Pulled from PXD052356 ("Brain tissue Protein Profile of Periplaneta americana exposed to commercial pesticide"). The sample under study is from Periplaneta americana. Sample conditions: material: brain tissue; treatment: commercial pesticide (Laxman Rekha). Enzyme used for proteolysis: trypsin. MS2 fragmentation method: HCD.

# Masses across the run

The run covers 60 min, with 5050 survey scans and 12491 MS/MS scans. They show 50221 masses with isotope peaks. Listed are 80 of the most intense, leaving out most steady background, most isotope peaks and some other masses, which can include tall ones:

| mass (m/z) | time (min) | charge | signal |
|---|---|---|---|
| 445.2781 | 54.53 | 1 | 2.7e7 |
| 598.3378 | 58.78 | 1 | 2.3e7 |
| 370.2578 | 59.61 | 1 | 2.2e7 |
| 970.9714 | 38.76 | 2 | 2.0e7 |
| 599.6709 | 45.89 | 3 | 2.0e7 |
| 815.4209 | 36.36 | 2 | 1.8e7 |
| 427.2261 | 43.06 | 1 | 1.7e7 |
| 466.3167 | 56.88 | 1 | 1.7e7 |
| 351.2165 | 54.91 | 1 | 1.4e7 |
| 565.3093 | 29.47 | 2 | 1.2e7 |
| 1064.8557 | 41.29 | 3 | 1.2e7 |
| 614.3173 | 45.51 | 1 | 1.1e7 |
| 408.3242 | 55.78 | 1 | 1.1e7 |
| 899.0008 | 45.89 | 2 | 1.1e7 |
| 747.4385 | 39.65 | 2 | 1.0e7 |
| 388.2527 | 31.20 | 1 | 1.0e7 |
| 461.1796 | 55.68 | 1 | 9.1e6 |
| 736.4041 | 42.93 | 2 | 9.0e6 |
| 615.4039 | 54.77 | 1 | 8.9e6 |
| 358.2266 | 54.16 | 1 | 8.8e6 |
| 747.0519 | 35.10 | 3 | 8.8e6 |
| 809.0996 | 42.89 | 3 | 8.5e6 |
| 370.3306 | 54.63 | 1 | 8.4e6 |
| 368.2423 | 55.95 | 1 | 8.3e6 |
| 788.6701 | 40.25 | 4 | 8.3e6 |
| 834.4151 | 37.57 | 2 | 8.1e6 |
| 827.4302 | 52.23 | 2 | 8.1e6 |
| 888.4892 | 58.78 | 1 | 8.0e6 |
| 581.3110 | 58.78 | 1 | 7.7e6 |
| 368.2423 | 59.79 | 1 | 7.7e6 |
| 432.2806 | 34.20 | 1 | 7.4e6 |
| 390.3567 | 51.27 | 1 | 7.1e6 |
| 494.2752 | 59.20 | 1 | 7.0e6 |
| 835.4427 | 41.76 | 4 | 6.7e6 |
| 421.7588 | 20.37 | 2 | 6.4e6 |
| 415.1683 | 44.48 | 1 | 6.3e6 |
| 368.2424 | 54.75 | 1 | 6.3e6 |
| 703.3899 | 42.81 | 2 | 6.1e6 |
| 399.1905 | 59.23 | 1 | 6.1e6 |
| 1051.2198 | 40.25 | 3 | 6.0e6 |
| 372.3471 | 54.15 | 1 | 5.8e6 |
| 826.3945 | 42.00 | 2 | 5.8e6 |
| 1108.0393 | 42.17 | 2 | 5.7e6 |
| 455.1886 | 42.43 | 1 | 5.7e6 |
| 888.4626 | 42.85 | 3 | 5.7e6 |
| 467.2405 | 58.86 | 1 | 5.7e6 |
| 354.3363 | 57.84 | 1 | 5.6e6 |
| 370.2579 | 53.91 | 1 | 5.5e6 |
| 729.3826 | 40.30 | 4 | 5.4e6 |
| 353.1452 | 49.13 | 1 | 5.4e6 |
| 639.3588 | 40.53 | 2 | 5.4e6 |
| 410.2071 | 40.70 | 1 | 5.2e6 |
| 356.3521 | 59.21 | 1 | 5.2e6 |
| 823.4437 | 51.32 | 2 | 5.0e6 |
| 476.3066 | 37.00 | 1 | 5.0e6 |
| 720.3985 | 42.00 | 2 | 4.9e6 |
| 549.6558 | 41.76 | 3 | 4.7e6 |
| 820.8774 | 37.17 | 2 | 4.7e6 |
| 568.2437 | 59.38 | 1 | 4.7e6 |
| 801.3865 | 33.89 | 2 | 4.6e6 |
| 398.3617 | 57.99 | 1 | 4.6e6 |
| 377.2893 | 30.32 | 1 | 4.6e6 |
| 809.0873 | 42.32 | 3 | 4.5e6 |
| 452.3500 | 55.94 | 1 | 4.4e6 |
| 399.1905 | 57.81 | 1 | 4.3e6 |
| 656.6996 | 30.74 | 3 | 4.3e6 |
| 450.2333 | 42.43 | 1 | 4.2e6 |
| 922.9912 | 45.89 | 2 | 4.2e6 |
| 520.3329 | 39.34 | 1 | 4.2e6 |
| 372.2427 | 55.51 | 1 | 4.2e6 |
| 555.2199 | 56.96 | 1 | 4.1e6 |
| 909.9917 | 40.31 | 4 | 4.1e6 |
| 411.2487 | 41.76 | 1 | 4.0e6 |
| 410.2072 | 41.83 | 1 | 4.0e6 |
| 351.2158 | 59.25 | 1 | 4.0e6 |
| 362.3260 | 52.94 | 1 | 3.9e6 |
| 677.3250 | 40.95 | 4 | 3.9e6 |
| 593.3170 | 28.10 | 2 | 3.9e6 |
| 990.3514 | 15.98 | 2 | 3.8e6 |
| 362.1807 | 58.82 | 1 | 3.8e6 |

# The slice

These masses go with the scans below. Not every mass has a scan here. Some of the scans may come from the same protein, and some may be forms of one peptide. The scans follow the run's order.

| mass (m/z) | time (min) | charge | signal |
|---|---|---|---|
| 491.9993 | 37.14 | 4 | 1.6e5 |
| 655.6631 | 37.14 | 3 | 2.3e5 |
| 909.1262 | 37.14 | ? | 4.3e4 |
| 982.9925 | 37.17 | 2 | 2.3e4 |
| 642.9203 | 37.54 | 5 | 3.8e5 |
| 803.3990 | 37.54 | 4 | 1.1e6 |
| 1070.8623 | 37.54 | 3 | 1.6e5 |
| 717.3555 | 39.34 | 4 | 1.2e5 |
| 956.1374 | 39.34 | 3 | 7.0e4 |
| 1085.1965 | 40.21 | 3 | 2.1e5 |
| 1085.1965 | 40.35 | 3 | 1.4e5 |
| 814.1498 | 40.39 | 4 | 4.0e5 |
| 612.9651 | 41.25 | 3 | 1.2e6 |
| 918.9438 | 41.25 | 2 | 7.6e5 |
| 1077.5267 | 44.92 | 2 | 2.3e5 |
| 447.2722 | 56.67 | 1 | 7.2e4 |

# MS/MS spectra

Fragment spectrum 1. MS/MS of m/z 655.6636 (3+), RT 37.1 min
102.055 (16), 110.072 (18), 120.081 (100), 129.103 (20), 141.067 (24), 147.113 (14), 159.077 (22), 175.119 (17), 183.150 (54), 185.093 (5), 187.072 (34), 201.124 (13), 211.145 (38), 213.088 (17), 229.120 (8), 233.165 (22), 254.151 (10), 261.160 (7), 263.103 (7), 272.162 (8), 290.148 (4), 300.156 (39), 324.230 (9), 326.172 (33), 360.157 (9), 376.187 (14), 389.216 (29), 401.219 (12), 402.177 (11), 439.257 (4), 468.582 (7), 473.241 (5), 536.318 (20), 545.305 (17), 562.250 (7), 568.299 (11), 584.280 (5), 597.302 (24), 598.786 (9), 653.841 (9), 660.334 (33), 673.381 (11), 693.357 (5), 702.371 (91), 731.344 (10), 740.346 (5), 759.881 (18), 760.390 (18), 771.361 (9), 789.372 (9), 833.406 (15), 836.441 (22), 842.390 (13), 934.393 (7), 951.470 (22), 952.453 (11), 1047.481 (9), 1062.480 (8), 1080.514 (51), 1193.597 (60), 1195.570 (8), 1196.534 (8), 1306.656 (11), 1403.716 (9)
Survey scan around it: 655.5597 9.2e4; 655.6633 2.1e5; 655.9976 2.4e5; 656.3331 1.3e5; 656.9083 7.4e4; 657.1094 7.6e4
Likeliest peptide: ADLFDPIIEDYHGGFKK
Conf.: secure
Source protein: arginine kinase (Argk, A1KY39)
Interpreted peaks: 120.081 = immonium F; 702.371 = y12++; 1193.597 = y10+; 183.150 = internal-PI-CO; 1080.514 = y9+; 300.156 = b3+; 211.145 = internal-PI; 187.072 = b2+; 326.172 = internal-DPI; 597.302 = y10++; 233.165 = internal-LF-CO; 836.441 = y7+; 951.470 = y8+; 159.077 = a2+; 129.103 = y1-H2O+; 536.318 = y5+; 110.072 = immonium H; 759.881 = y13++; 213.088 = internal-DP; 102.055 = immonium E; 833.406 = y14++; 147.113 = y1+; 376.187 = internal-DLF; 201.124 = internal-DL-CO; 673.381 = y6+; 568.299 = internal-PIIED; 1403.716 = y12+; 653.841 = y11++; 324.230 = internal-PII; 360.157 = internal-FDP; 229.120 = internal-DL; 272.162 = a3+; 562.250 = b5+; 261.160 = internal-LF; 263.103 = internal-FD; 473.241 = internal-LFDP; 185.093 = internal-DP-CO; 693.357 = y12-H2O++; 439.257 = internal-DPII

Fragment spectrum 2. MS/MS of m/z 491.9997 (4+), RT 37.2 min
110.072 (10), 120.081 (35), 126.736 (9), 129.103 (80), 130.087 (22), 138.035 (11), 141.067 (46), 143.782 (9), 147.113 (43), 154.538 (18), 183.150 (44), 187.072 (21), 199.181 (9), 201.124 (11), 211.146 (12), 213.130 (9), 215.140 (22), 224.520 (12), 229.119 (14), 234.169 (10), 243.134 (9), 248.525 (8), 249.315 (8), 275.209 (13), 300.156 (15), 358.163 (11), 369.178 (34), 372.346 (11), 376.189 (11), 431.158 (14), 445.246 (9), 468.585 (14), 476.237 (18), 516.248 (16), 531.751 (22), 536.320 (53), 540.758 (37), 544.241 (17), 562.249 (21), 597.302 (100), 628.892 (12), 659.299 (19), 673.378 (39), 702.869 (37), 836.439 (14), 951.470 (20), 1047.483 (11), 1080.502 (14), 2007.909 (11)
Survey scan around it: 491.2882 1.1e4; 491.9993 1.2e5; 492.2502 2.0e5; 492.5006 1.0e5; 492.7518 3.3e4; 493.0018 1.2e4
Same neutral mass as scan 1, in a different charge state and at about the same time. Recurring here: that scan's b5+, y1+, y5+, y6+, y7+, y8+, y9+ and y10++.
Likeliest peptide: ADLFDPIIEDYHGGFKK
Conf.: secure
Source protein: arginine kinase (Argk, A1KY39)
Interpreted peaks: 597.302 = y10++; 129.103 = y1-H2O+; 536.320 = y5+; 183.150 = internal-PI-CO; 147.113 = y1+; 673.378 = y6+; 540.758 = y9++; 120.081 = immonium F; 215.140 = internal-IE-CO; 130.087 = y1-NH3+; 531.751 = y9-H2O++; 562.249 = b5+; 187.072 = b2+; 951.470 = y8+; 659.299 = b6+; 476.237 = y8++; 544.241 = b5-H2O+; 300.156 = b3+; 229.119 = internal-DL; 468.585 = y12+++; 1080.502 = y9+; 836.439 = y7+; 275.209 = y2+; 211.146 = internal-PI; 201.124 = internal-DL-CO; 376.189 = internal-DLF; 358.163 = internal-IED; 110.072 = immonium H; 243.134 = internal-IE

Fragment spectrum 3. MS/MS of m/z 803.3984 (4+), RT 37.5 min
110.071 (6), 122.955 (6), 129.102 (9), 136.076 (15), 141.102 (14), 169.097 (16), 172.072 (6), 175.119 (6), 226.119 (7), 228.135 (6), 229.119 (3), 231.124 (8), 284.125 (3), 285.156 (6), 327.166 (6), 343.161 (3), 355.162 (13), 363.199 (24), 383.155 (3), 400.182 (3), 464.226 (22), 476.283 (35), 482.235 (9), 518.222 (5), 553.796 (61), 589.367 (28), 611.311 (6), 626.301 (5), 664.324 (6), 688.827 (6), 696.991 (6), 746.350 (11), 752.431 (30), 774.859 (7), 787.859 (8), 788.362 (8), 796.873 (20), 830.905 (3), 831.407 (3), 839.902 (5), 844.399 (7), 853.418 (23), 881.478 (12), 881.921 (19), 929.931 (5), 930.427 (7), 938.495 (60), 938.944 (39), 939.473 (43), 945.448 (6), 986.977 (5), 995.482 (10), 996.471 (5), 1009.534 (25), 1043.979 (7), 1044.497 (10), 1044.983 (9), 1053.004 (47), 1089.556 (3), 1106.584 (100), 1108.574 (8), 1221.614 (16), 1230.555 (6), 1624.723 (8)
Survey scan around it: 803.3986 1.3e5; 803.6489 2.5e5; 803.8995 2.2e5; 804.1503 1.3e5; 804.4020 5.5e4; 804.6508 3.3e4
Likeliest peptide: TDKHPPKDWGDVDTLGNLDPAGEYIISTR
Conf.: secure
Source protein: arginine kinase (Argk, A1KY39)
Interpreted peaks: 1106.584 = y10+; 553.796 = y10++; 938.495 = y8+; 1053.004 = b19++; 938.944 = b17++; 476.283 = y4+; 752.431 = y6+; 589.367 = y5+; 1009.534 = y9+; 363.199 = y3+; 853.418 = b15++; 464.226 = b4-H2O+; 796.873 = b14++; 881.921 = b16++; 1221.614 = y11+; 169.097 = internal-PA; 136.076 = immonium Y; 141.102 = internal-PA-CO; 355.162 = internal-PAGE; 881.478 = y7+; 746.350 = b13++; 1044.497 = b19-NH3++; 995.482 = b18++; 482.235 = b4+; 788.362 = b14-NH3++; 787.859 = b14-H2O++; 226.119 = b6+++; 930.427 = b17-NH3++; 172.072 = internal-GN; 175.119 = y1+; 228.135 = internal-NL; 110.071 = immonium H; 285.156 = internal-LGN; 611.311 = y11++; 327.166 = b3-H2O+; 929.931 = b17-H2O++; 518.222 = internal-PAGEY; 626.301 = b17+++; 986.977 = b18-NH3++; 1089.556 = y10-NH3+; 400.182 = internal-GNLD; 229.119 = internal-LD; 343.161 = internal-NLD; 284.125 = internal-DPA

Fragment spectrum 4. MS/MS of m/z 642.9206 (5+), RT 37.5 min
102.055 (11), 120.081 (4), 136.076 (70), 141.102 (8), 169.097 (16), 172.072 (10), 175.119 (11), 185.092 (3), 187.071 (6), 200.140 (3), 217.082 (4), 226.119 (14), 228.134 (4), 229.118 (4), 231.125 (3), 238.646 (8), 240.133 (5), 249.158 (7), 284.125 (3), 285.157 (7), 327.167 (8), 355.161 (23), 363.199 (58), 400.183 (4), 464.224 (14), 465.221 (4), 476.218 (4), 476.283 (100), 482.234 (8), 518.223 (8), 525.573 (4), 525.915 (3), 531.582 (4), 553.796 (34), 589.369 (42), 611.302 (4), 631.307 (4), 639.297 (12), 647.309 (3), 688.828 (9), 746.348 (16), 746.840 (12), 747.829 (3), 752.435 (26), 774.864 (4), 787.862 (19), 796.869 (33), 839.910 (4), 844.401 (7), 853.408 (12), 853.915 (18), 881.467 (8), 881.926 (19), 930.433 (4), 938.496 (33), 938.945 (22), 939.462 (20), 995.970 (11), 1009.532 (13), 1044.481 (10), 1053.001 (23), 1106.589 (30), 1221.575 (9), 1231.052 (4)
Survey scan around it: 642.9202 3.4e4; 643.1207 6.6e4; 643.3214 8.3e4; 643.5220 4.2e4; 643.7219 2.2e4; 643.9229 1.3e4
Same neutral mass as scan 3, in a different charge state and at about the same time. The peaks in common include that scan's y5+, y6+, y7+, y8+, y9+, y10+, y10++ and y11++.
Likeliest peptide: TDKHPPKDWGDVDTLGNLDPAGEYIISTR
Conf.: secure
Source protein: arginine kinase (Argk, A1KY39)
Interpreted peaks: 476.283 = y4+; 136.076 = immonium Y; 363.199 = y3+; 589.369 = y5+; 553.796 = y10++; 796.869 = b14++; 938.496 = y8+; 1106.589 = y10+; 752.435 = y6+; 355.161 = internal-PAGE; 1053.001 = b19++; 938.945 = b17++; 881.926 = b16++; 787.862 = b14-H2O++; 853.915 = b15++ isotope; 169.097 = internal-PA; 746.348 = b13++; 226.119 = b6+++; 464.224 = b4-H2O+; 1009.532 = y9+; 853.408 = b15++; 639.297 = b11++; 175.119 = y1+; 102.055 = immonium E; 172.072 = internal-GN; 1044.481 = b19-NH3++; 1221.575 = b23-NH3++; 688.828 = b12++; 327.167 = b3-H2O+; 238.646 = y4++; 482.234 = b4+; 141.102 = internal-PA-CO; 881.467 = y7+; 518.223 = internal-PAGEY; 844.401 = b15-H2O++; 285.157 = internal-LGN; 187.071 = internal-GE; 631.307 = internal-PAGEYI; 611.302 = y11++; 400.183 = internal-GNLD; 228.134 = internal-NL; 930.433 = b17-NH3++; 531.582 = b14+++; 229.118 = internal-LD; 217.082 = b2+; 200.140 = internal-NL-CO; 284.125 = internal-DPA

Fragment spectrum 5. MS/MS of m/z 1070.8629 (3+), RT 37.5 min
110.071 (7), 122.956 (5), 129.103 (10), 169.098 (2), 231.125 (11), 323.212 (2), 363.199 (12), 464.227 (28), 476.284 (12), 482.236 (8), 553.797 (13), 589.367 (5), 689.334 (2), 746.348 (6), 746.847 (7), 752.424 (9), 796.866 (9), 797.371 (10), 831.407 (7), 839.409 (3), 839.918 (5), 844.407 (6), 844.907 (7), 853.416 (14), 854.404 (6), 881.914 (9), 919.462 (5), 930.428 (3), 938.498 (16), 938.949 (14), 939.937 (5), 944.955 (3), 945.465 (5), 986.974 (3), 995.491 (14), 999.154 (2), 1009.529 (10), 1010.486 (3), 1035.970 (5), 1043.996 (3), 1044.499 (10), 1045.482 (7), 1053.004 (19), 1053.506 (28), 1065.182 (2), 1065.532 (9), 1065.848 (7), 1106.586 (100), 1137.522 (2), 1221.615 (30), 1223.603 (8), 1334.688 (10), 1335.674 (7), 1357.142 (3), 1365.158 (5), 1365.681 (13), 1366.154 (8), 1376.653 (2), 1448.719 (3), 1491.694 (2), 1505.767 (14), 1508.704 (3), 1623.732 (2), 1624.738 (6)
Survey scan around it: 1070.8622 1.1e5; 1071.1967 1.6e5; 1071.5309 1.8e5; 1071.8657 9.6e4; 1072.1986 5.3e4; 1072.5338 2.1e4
The same neutral mass as scan 4, at another charge and at about the same time. The peaks in common include scan 4's y3+, y4+, y5+, y6+, y8+, y9+, y10+ and y10++.
Likeliest peptide: TDKHPPKDWGDVDTLGNLDPAGEYIISTR
Conf.: secure
Source protein: arginine kinase (Argk, A1KY39)
Interpreted peaks: 1106.586 = y10+; 1221.615 = y11+; 464.227 = b4-H2O+; 1053.506 = y20++; 1053.004 = b19++; 938.498 = y8+; 995.491 = b18++; 1505.767 = y14+; 938.949 = b17++; 853.416 = b15++; 553.797 = y10++; 363.199 = y3+; 476.284 = y4+; 797.371 = b14++ isotope; 1334.688 = y12+; 1009.529 = y9+; 1044.499 = b19-NH3++; 796.866 = b14++; 752.424 = y6+; 881.914 = b16++; 482.236 = b4+; 844.907 = b15-NH3++; 746.847 = b13++ isotope; 110.071 = immonium H; 746.348 = b13++; 844.407 = b15-H2O++; 1365.158 = y25++; 589.367 = y5+; 919.462 = b8+; 1448.719 = y13+; 930.428 = b17-NH3++; 986.974 = b18-NH3++; 1043.996 = b19-H2O++; 1065.182 = precursor-NH3+++; 1491.694 = b13+; 169.098 = internal-PA; 1376.653 = b12+

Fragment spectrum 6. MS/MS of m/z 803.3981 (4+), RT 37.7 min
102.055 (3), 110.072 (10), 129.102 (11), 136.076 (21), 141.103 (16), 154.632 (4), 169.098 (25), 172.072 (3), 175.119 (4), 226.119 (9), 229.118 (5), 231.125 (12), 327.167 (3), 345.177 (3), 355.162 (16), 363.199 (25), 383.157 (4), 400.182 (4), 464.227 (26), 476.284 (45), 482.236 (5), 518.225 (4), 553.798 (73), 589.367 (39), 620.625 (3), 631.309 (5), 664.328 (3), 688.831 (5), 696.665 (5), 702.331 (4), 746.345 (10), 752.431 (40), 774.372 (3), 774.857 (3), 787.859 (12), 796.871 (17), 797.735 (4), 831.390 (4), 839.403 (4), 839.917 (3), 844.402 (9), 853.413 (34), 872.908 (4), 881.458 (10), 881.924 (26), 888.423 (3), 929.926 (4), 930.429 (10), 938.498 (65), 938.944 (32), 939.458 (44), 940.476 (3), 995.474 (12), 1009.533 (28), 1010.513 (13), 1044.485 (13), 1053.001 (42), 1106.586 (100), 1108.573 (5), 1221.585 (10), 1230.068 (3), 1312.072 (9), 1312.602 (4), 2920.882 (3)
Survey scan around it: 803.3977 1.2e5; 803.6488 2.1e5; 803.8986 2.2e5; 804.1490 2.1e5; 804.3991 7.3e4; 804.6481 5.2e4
Same precursor as scan 3 and at about the same time. Recurring here: that scan's y3+, y4+, y5+, y6+, y8+, y9+, y10+ and y10++.
Likeliest peptide: TDKHPPKDWGDVDTLGNLDPAGEYIISTR
Conf.: secure
Source protein: arginine kinase (Argk, A1KY39)
Interpreted peaks: 1106.586 = y10+; 553.798 = y10++; 938.498 = y8+; 476.284 = y4+; 1053.001 = b19++; 752.431 = y6+; 589.367 = y5+; 853.413 = b15++; 938.944 = b17++; 1009.533 = y9+; 881.924 = b16++; 464.227 = b4-H2O+; 169.098 = internal-PA; 363.199 = y3+; 136.076 = immonium Y; 796.871 = b14++; 141.103 = internal-PA-CO; 355.162 = internal-PAGE; 1044.485 = b19-NH3++; 787.859 = b14-H2O++; 930.429 = b17-NH3++; 110.072 = immonium H; 746.345 = b13++; 844.402 = b15-H2O++; 226.119 = b6+++; 688.831 = b12++; 229.118 = internal-LD; 482.236 = b4+; 631.309 = internal-PAGEYI; 175.119 = y1+; 702.331 = b19+++; 400.182 = internal-GNLD; 518.225 = internal-PAGEY; 102.055 = immonium E; 327.167 = b3-H2O+; 345.177 = b3+; 1230.068 = b23++; 172.072 = internal-GN

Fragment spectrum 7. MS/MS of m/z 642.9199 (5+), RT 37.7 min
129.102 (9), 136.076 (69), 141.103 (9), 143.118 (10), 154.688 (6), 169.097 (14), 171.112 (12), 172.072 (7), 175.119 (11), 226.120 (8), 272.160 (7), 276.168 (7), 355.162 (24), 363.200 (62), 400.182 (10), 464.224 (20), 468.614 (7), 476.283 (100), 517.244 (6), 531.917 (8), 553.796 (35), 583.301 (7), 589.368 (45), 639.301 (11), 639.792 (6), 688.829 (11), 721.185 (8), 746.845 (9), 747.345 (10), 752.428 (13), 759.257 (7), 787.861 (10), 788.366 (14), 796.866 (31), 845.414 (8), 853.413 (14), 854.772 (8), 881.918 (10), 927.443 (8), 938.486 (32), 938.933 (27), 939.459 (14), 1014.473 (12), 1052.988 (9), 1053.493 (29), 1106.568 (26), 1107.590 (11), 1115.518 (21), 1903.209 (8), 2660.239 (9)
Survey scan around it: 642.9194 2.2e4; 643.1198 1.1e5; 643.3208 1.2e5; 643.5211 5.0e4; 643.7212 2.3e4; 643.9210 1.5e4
The same neutral mass as scan 6, at another charge and at about the same time. Shared peaks include that scan's y1+, y3+, y4+, y5+, y6+, y8+, y10+ and y10++.
Likeliest peptide: TDKHPPKDWGDVDTLGNLDPAGEYIISTR
Conf.: secure
Source protein: arginine kinase (Argk, A1KY39)
Interpreted peaks: 476.283 = y4+; 136.076 = immonium Y; 363.200 = y3+; 589.368 = y5+; 553.796 = y10++; 938.486 = y8+; 796.866 = b14++; 938.933 = b17++; 1106.568 = y10+; 355.162 = internal-PAGE; 464.224 = b4-H2O+; 788.366 = b14-NH3++; 853.413 = b15++; 169.097 = internal-PA; 752.428 = y6+; 171.112 = internal-LG; 175.119 = y1+; 688.829 = b12++; 639.301 = b11++; 400.182 = internal-GNLD; 143.118 = internal-LG-CO; 881.918 = b16++; 787.861 = b14-H2O++; 1052.988 = b19++; 141.103 = internal-PA-CO; 226.120 = b6+++; 272.160 = internal-TLG; 276.168 = y2+; 172.072 = internal-GN

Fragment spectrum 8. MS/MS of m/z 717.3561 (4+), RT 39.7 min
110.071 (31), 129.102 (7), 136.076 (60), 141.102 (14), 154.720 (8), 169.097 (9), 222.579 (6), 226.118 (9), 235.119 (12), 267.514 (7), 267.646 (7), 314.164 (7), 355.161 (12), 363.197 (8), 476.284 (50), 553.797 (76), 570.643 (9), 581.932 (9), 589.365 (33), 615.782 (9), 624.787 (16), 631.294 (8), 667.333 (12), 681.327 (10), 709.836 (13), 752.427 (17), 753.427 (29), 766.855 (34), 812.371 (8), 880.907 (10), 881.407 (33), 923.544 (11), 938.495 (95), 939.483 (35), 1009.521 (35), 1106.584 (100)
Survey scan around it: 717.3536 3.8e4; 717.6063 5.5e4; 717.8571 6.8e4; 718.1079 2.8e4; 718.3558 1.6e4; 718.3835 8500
Relative to scan 7, this peptide measures about 344.17 Da lighter. Shared peaks include that scan's y3+, y4+, y5+, y6+, y8+, y10+ and y10++. Shifted by that mass, divided by the ion's charge: scan 7's b14++ to 624.787 (b11++ here), b15++ to 681.327 (b12++ here), b16++ to 709.836 (b13++ here), b17++ to 766.855 (b14++ here), b19++ to 880.907 (b16++ here).
Likeliest peptide: HPPKDWGDVDTLGNLDPAGEYIISTR
Conf.: probable
Source protein: arginine kinase (Argk, A1KY39)
Interpreted peaks: 1106.584 = y10+; 938.495 = y8+; 553.797 = y10++; 136.076 = immonium Y; 476.284 = y4+; 1009.521 = y9+; 766.855 = b14++; 589.365 = y5+; 110.071 = immonium H; 752.427 = y6+; 624.787 = b11++; 141.102 = internal-PA-CO; 709.836 = b13++; 355.161 = internal-PAGE; 235.119 = b2+; 880.907 = b16++; 681.327 = b12++; 615.782 = b11-H2O++; 169.097 = internal-PA; 226.118 = internal-PAG; 363.197 = y3+; 314.164 = b3-H2O+

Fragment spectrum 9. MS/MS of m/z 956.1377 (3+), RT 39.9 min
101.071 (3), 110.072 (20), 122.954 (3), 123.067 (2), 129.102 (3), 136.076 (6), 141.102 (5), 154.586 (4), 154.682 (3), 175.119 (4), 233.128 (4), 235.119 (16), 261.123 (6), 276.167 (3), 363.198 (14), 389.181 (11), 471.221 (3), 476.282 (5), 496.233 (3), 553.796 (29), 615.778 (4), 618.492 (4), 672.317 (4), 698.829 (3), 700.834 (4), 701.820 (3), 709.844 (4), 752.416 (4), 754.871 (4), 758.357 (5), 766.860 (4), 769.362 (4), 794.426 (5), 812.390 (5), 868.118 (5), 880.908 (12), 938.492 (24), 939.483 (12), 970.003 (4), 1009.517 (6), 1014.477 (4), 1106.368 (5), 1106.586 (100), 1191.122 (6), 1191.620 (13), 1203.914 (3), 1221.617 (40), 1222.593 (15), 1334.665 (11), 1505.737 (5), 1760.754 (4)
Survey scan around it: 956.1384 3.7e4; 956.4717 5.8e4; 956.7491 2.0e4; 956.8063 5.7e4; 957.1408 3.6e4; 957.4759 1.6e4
Same neutral mass as scan 8, at another charge and at about the same time. The peaks in common include that scan's b14++, b16++, y3+, y4+, y8+, y9+, y10+ and y10++.
Likeliest peptide: HPPKDWGDVDTLGNLDPAGEYIISTR
Conf.: secure
Source protein: arginine kinase (Argk, A1KY39)
Interpreted peaks: 1106.586 = y10+; 1221.617 = y11+; 553.796 = y10++; 938.492 = y8+; 110.072 = immonium H; 235.119 = b2+; 363.198 = y3+; 880.908 = b16++; 136.076 = immonium Y; 1009.517 = y9+; 476.282 = y4+; 758.357 = b14-NH3++; 709.844 = b13++; 766.860 = b14++; 672.317 = b12-H2O++; 700.834 = b13-H2O++; 1014.477 = b9-H2O+; 175.119 = y1+; 615.778 = b11-H2O++; 276.167 = y2+

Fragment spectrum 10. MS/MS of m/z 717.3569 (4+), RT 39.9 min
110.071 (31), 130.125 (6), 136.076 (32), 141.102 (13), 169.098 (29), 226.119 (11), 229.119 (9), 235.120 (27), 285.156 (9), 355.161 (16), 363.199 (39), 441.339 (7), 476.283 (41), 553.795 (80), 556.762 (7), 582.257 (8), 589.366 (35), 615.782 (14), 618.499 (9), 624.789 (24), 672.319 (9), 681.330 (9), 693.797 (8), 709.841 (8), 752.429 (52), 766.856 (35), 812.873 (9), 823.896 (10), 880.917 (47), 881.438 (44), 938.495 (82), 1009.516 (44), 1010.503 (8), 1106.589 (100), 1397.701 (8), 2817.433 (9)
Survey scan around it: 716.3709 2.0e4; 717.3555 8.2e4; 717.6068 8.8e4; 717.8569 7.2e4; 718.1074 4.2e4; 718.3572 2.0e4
Same precursor as scan 8 and at about the same time. Shared peaks include scan 8's b16++, y3+, y4+, y5+, y6+, y8+, y10+ and y10++.
Likeliest peptide: HPPKDWGDVDTLGNLDPAGEYIISTR
Conf.: probable
Source protein: arginine kinase (Argk, A1KY39)
Interpreted peaks: 1106.589 = y10+; 938.495 = y8+; 553.795 = y10++; 752.429 = y6+; 880.917 = b16++; 476.283 = y4+; 363.199 = y3+; 766.856 = b14++; 589.366 = y5+; 136.076 = immonium Y; 110.071 = immonium H; 169.098 = internal-PA; 235.120 = b2+; 624.789 = b11++; 355.161 = internal-PAGE; 615.782 = b11-H2O++; 141.102 = internal-PA-CO; 226.119 = internal-PAG; 681.330 = b12++; 672.319 = b12-H2O++; 229.119 = internal-LD; 285.156 = internal-LGN; 709.841 = b13++

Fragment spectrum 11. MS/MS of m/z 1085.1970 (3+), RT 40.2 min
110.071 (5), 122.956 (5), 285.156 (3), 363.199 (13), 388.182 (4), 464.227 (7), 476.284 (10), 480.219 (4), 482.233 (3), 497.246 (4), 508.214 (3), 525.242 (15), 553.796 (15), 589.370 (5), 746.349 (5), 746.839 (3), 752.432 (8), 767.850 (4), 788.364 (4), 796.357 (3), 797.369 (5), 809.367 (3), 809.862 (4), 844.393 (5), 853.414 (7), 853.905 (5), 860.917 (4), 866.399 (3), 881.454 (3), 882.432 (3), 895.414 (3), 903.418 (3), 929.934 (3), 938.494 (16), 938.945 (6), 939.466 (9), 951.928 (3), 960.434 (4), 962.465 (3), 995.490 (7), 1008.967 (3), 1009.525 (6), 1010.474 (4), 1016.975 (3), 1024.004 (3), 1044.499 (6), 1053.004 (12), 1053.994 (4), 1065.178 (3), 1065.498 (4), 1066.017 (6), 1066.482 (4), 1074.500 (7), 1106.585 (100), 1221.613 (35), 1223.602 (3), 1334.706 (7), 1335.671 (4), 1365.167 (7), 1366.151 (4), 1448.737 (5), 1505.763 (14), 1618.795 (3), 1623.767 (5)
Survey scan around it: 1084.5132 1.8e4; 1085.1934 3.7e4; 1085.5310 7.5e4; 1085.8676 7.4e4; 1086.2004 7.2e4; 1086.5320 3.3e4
Relative to scan 5, this peptide measures about 43.00 Da heavier. Recurring here: that scan's y9+, y10+, y10++, y11+, y12+, y13+, y14+ and y25++. Shifted by that mass, divided by the ion's charge: that scan's b4+ to 525.242, b8+ to 962.465, b13++ to 767.850, b16++ to 903.418, b19++ to 1074.500.
Likeliest peptide: TDK(carb)HPPKDWGDVDTLGNLDPAGEYIISTR
Conf.: favoured
Other candidates: (carb)-TDKHPPKDWGDVDTLGNLDPAGEYIISTR (outside chance)
Source protein: arginine kinase (Argk, A1KY39)
Interpreted peaks for the first candidate: 1106.585 = y10+; 1221.613 = y11+; 938.494 = y8+; 525.242 = b4+; 553.796 = y10++; 1505.763 = y14+; 363.199 = y3+; 476.284 = y4+; 752.432 = y6+; 1074.500 = b19++; 1365.167 = y25++; 1334.706 = y12+; 1009.525 = y9+; 589.370 = y5+; 1448.737 = y13+; 110.071 = immonium H; 497.246 = a4+; 767.850 = b13++; 1065.498 = b19-H2O++; 809.862 = b14-NH3++; 388.182 = b3+; 285.156 = internal-LGN; 809.367 = b14-H2O++; 951.928 = b17-NH3++; 508.214 = b4-NH3+; 866.399 = b15-NH3++; 903.418 = b16++; 962.465 = b8+

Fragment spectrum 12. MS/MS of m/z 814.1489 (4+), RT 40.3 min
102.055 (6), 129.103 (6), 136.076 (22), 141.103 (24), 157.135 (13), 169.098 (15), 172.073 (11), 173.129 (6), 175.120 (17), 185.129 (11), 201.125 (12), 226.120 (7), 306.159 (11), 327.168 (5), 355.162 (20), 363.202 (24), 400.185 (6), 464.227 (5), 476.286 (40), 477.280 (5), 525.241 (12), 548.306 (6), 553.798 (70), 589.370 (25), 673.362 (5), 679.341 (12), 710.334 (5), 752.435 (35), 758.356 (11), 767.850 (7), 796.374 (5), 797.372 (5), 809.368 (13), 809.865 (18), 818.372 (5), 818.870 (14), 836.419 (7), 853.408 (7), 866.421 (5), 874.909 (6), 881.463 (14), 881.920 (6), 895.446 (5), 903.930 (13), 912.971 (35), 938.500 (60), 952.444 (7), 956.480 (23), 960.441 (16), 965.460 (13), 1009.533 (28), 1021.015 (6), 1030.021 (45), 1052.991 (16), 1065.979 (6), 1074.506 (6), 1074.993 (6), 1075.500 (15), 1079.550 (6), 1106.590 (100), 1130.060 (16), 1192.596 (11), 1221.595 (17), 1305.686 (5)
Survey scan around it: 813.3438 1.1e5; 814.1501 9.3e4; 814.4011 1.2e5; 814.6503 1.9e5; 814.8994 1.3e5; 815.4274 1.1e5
Likeliest peptide: TDKHPPK(carb)DWGDVDTLGNLDPAGEYIISTR
Conf.: uncertain
Other candidates: TDK(carb)HPPKDWGDVDTLGNLDPAGEYIISTR (outside chance)
Source protein: arginine kinase (Argk, A1KY39), if the peptide is right
Interpreted peaks for the first candidate: 1106.590 = y10+; 553.798 = y10++; 938.500 = y8+; 476.286 = y4+; 752.435 = y6+; 1009.533 = y9+; 589.370 = y5+; 363.202 = y3+; 141.103 = internal-PA-CO; 136.076 = immonium Y; 355.162 = internal-PAGE; 809.865 = b14-NH3++; 175.120 = y1+; 1221.595 = y11+; 960.441 = b17++; 169.098 = internal-PA; 881.463 = y7+; 809.368 = b14-H2O++; 201.125 = internal-IS; 172.073 = internal-GN; 226.120 = b6+++; 767.850 = b13++; 173.129 = internal-IS-CO; 400.185 = internal-GNLD; 874.909 = b15++; 1074.506 = b19++; 102.055 = immonium E; 1065.979 = b19-NH3++; 327.168 = b3-H2O+; 464.227 = b4-H2O+; 818.372 = b14++; 710.334 = b12++

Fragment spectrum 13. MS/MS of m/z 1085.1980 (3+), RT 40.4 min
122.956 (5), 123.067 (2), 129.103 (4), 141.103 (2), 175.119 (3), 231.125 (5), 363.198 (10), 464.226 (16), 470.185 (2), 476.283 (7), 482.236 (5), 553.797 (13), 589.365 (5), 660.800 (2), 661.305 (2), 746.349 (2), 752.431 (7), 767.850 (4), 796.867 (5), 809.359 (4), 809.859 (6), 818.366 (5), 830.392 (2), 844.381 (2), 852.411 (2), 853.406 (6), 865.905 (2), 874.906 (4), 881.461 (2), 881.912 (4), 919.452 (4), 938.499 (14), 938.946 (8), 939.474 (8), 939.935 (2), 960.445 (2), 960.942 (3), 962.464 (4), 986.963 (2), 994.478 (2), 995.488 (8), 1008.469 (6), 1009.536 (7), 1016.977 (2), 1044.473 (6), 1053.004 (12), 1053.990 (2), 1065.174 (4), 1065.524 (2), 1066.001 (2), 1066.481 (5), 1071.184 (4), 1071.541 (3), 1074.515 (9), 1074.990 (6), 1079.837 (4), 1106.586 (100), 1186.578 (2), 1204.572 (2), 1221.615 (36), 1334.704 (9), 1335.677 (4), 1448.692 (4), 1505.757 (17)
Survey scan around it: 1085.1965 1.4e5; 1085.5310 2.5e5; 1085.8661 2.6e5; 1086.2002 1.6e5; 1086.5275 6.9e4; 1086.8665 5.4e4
Against scan 5, the neutral mass is about 43.01 Da heavier. Shared peaks include that scan's y6+, y8+, y9+, y10+, y10++, y11+, y12+ and y14+. Shifted by that mass, divided by the ion's charge: scan 5's b8+ to 962.464, b13++ to 767.850, b14++ to 818.366, b15++ to 874.906, b17++ to 960.445.
Likeliest peptide: TDKHPPK(carb)DWGDVDTLGNLDPAGEYIISTR
Conf.: probable
Source protein: arginine kinase (Argk, A1KY39)
Interpreted peaks: 1106.586 = y10+; 1221.615 = y11+; 1505.757 = y14+; 464.226 = b4-H2O+; 938.499 = y8+; 553.797 = y10++; 363.198 = y3+; 1074.515 = b19++; 1334.704 = y12+; 476.283 = y4+; 752.431 = y6+; 1009.536 = y9+; 809.859 = b14-NH3++; 1008.469 = b18-NH3++; 818.366 = b14++; 589.365 = y5+; 482.236 = b4+; 962.464 = b8+; 809.359 = b14-H2O++; 874.906 = b15++; 767.850 = b13++; 960.942 = b17++ isotope; 175.119 = y1+; 1016.977 = b18++; 960.445 = b17++; 661.305 = b11++ isotope; 865.905 = b15-H2O++; 660.800 = b11++; 1066.001 = b19-NH3++; 881.461 = y7+; 1204.572 = y11-NH3+

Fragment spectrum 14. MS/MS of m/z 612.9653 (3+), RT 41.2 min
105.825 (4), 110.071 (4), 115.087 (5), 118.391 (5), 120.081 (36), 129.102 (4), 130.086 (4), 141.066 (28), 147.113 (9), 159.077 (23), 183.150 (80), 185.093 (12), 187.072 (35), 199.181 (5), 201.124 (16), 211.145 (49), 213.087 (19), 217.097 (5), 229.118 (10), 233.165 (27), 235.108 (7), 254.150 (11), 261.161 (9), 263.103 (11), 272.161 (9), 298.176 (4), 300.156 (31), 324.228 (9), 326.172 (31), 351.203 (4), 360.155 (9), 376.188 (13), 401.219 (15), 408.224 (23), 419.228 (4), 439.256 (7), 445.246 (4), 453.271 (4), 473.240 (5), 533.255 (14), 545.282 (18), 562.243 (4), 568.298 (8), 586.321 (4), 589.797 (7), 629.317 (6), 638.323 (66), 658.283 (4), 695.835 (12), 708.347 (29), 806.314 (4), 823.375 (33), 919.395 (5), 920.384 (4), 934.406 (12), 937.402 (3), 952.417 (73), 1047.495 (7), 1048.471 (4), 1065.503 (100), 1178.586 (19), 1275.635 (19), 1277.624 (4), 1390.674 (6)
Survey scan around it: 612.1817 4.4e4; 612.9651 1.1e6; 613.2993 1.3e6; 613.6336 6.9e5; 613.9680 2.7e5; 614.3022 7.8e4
Relative to scan 1, this peptide measures about 128.09 Da lighter. Shared peaks include that scan's b2+, b3+ and y1+. Shifted by that mass: scan 1's y5+ to 408.224 (y4+ here), y6+ to 545.282 (y5+ here), y7+ to 708.347 (y6+ here), y8+ to 823.375 (y7+ here), y9+ to 952.417 (y8+ here).
Likeliest peptide: ADLFDPIIEDYHGGFK
Conf.: secure
Source protein: arginine kinase (Argk, A1KY39)
Interpreted peaks: 1065.503 = y9+; 183.150 = internal-PI-CO; 952.417 = y8+; 638.323 = y11++; 211.145 = internal-PI; 120.081 = immonium F; 187.072 = b2+; 823.375 = y7+; 326.172 = internal-DPI; 300.156 = b3+; 708.347 = y6+; 233.165 = internal-LF-CO; 159.077 = a2+; 408.224 = y4+; 1178.586 = y10+; 213.087 = internal-DP; 1275.635 = y11+; 545.282 = y5+; 201.124 = internal-DL-CO; 533.255 = y9++; 376.188 = internal-DLF; 934.406 = y8-H2O+; 695.835 = y12++; 185.093 = internal-DP-CO; 263.103 = internal-FD; 229.118 = internal-DL; 147.113 = y1+; 272.161 = a3+; 324.228 = internal-PII; 360.155 = internal-FDP; 261.161 = internal-LF; 568.298 = internal-PIIED; 235.108 = internal-FD-CO; 589.797 = y10++; 1047.495 = y9-H2O+; 439.256 = internal-DPII; 629.317 = y11-H2O++; 1390.674 = y12+; 473.240 = internal-LFDP; 130.086 = y1-NH3+; 110.071 = immonium H; 129.102 = y1-H2O+; 453.271 = internal-PIIE; 351.203 = y3+; 1048.471 = y9-NH3+

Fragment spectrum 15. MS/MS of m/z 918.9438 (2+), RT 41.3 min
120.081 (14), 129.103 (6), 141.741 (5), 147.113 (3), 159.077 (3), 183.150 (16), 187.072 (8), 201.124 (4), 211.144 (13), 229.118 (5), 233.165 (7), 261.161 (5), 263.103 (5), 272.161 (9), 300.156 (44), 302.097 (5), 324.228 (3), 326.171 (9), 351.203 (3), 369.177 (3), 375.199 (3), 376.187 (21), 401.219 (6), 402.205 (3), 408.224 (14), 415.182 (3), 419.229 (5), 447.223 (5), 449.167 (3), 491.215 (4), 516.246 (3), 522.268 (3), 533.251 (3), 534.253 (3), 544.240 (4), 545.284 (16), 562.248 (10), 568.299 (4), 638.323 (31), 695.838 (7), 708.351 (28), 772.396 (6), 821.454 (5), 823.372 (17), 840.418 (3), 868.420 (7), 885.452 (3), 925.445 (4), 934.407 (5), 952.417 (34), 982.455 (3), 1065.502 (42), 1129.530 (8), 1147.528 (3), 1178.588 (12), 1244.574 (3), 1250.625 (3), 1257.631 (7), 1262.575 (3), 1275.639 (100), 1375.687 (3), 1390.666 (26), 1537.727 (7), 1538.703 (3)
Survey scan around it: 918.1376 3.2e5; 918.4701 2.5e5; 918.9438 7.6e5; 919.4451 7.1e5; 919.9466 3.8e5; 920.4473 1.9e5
The same neutral mass as scan 14, in a different charge state and at about the same time. Recurring here: scan 14's y8+, y9+, y9++, y10+, y11+, y11++, y12+ and y12++.
Likeliest peptide: ADLFDPIIEDYHGGFK
Conf.: secure
Source protein: arginine kinase (Argk, A1KY39)
Interpreted peaks: 1275.639 = y11+; 300.156 = b3+; 1065.502 = y9+; 952.417 = y8+; 638.323 = y11++; 708.351 = y6+; 1390.666 = y12+; 376.187 = internal-DLF; 823.372 = y7+; 183.150 = internal-PI-CO; 545.284 = y5+; 408.224 = y4+; 120.081 = immonium F; 211.144 = internal-PI; 1178.588 = y10+; 562.248 = b5+; 272.161 = a3+; 326.171 = internal-DPI; 187.072 = b2+; 233.165 = internal-LF-CO; 1257.631 = y11-H2O+; 695.838 = y12++; 1537.727 = y13+; 129.103 = y1-H2O+; 772.396 = b7+; 934.407 = y8-H2O+; 261.161 = internal-LF; 263.103 = internal-FD; 419.229 = a4+; 447.223 = b4+; 229.118 = internal-DL; 568.299 = internal-PIIED; 544.240 = b5-H2O+; 491.215 = internal-DLFD; 201.124 = internal-DL-CO; 147.113 = y1+; 324.228 = internal-PII; 534.253 = a5+; 351.203 = y3+; 159.077 = a2+; 533.251 = y9++

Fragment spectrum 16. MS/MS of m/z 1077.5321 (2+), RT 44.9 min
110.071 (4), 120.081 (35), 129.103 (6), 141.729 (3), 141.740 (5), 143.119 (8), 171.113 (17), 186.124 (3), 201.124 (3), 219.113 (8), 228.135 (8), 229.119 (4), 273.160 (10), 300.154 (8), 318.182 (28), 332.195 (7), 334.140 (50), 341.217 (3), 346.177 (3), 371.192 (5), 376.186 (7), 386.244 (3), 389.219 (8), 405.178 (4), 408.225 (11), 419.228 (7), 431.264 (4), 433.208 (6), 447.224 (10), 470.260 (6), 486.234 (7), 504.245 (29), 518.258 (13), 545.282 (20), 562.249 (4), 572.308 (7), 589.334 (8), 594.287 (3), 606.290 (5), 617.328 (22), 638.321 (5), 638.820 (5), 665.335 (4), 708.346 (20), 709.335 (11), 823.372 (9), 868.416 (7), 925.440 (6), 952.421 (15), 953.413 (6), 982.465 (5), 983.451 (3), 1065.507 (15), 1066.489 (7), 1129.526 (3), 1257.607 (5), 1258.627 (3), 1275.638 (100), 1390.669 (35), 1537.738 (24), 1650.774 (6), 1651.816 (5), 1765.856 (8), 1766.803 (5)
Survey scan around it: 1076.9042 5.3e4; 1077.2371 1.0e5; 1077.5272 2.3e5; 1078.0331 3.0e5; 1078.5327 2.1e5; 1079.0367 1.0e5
Relative to scan 14, the neutral mass is about 317.18 Da heavier. Shared peaks include that scan's y5+, y6+, y7+, y8+, y9+, y11+, y11++ and y12+. Moved by the same mass: scan 14's b2+ to 504.245 (b5+ here), b3+ to 617.328 (b6+ here).
Likeliest peptide: AVFADLFDPIIEDYHGGFK
Conf.: secure
Source protein: arginine kinase (Argk, A1KY39)
Interpreted peaks: 1275.638 = y11+; 334.140 = internal-FAD; 120.081 = immonium F; 1390.669 = y12+; 504.245 = b5+; 318.182 = b3+; 1537.738 = y13+; 617.328 = b6+; 545.282 = y5+; 708.346 = y6+; 171.113 = b2+; 952.421 = y8+; 1065.507 = y9+; 408.225 = y4+; 447.224 = internal-FADL; 823.372 = y7+; 300.154 = internal-ADL; 1765.856 = y15+; 219.113 = internal-FA; 389.219 = b4+; 143.119 = a2+; 589.334 = a6+; 376.186 = internal-DLF; 486.234 = b5-H2O+; 433.208 = internal-VFAD; 129.103 = y1-H2O+; 638.820 = y11++ isotope; 638.321 = y11++; 110.071 = immonium H; 229.119 = internal-DL; 201.124 = internal-DL-CO; 1258.627 = y11-NH3+

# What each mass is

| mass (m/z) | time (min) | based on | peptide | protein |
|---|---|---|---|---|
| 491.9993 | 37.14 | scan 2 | ADLFDPIIEDYHGGFKK | Argk |
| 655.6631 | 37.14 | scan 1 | ADLFDPIIEDYHGGFKK | Argk |
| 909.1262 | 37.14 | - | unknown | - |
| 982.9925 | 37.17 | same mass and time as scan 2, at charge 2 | ADLFDPIIEDYHGGFKK | Argk |
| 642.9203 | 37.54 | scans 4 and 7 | TDKHPPKDWGDVDTLGNLDPAGEYIISTR | Argk |
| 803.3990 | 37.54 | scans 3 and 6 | TDKHPPKDWGDVDTLGNLDPAGEYIISTR | Argk |
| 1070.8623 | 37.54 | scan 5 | TDKHPPKDWGDVDTLGNLDPAGEYIISTR | Argk |
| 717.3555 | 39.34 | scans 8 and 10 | HPPKDWGDVDTLGNLDPAGEYIISTR | Argk |
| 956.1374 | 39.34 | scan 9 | HPPKDWGDVDTLGNLDPAGEYIISTR | Argk |
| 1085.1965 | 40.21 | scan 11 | TDK(carb)HPPKDWGDVDTLGNLDPAGEYIISTR (site uncertain) | Argk |
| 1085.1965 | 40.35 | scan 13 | TDKHPPK(carb)DWGDVDTLGNLDPAGEYIISTR | Argk |
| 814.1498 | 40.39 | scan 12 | TDKHPPK(carb)DWGDVDTLGNLDPAGEYIISTR (only a guess) | Argk, if the peptide is right |
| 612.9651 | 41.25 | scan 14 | ADLFDPIIEDYHGGFK | Argk |
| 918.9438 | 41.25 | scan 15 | ADLFDPIIEDYHGGFK | Argk |
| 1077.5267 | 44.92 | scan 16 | AVFADLFDPIIEDYHGGFK | Argk |
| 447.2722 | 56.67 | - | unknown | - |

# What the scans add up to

- Scans 1, 2, 3, 4, 5, 6, 7, 8, 9, 10, 11, 13, 14, 15 and 16: 5 peptides of arginine kinase (Argk, A1KY39). These scans cover residues 76-124 of its 356 residues. Scan 12 may belong here too.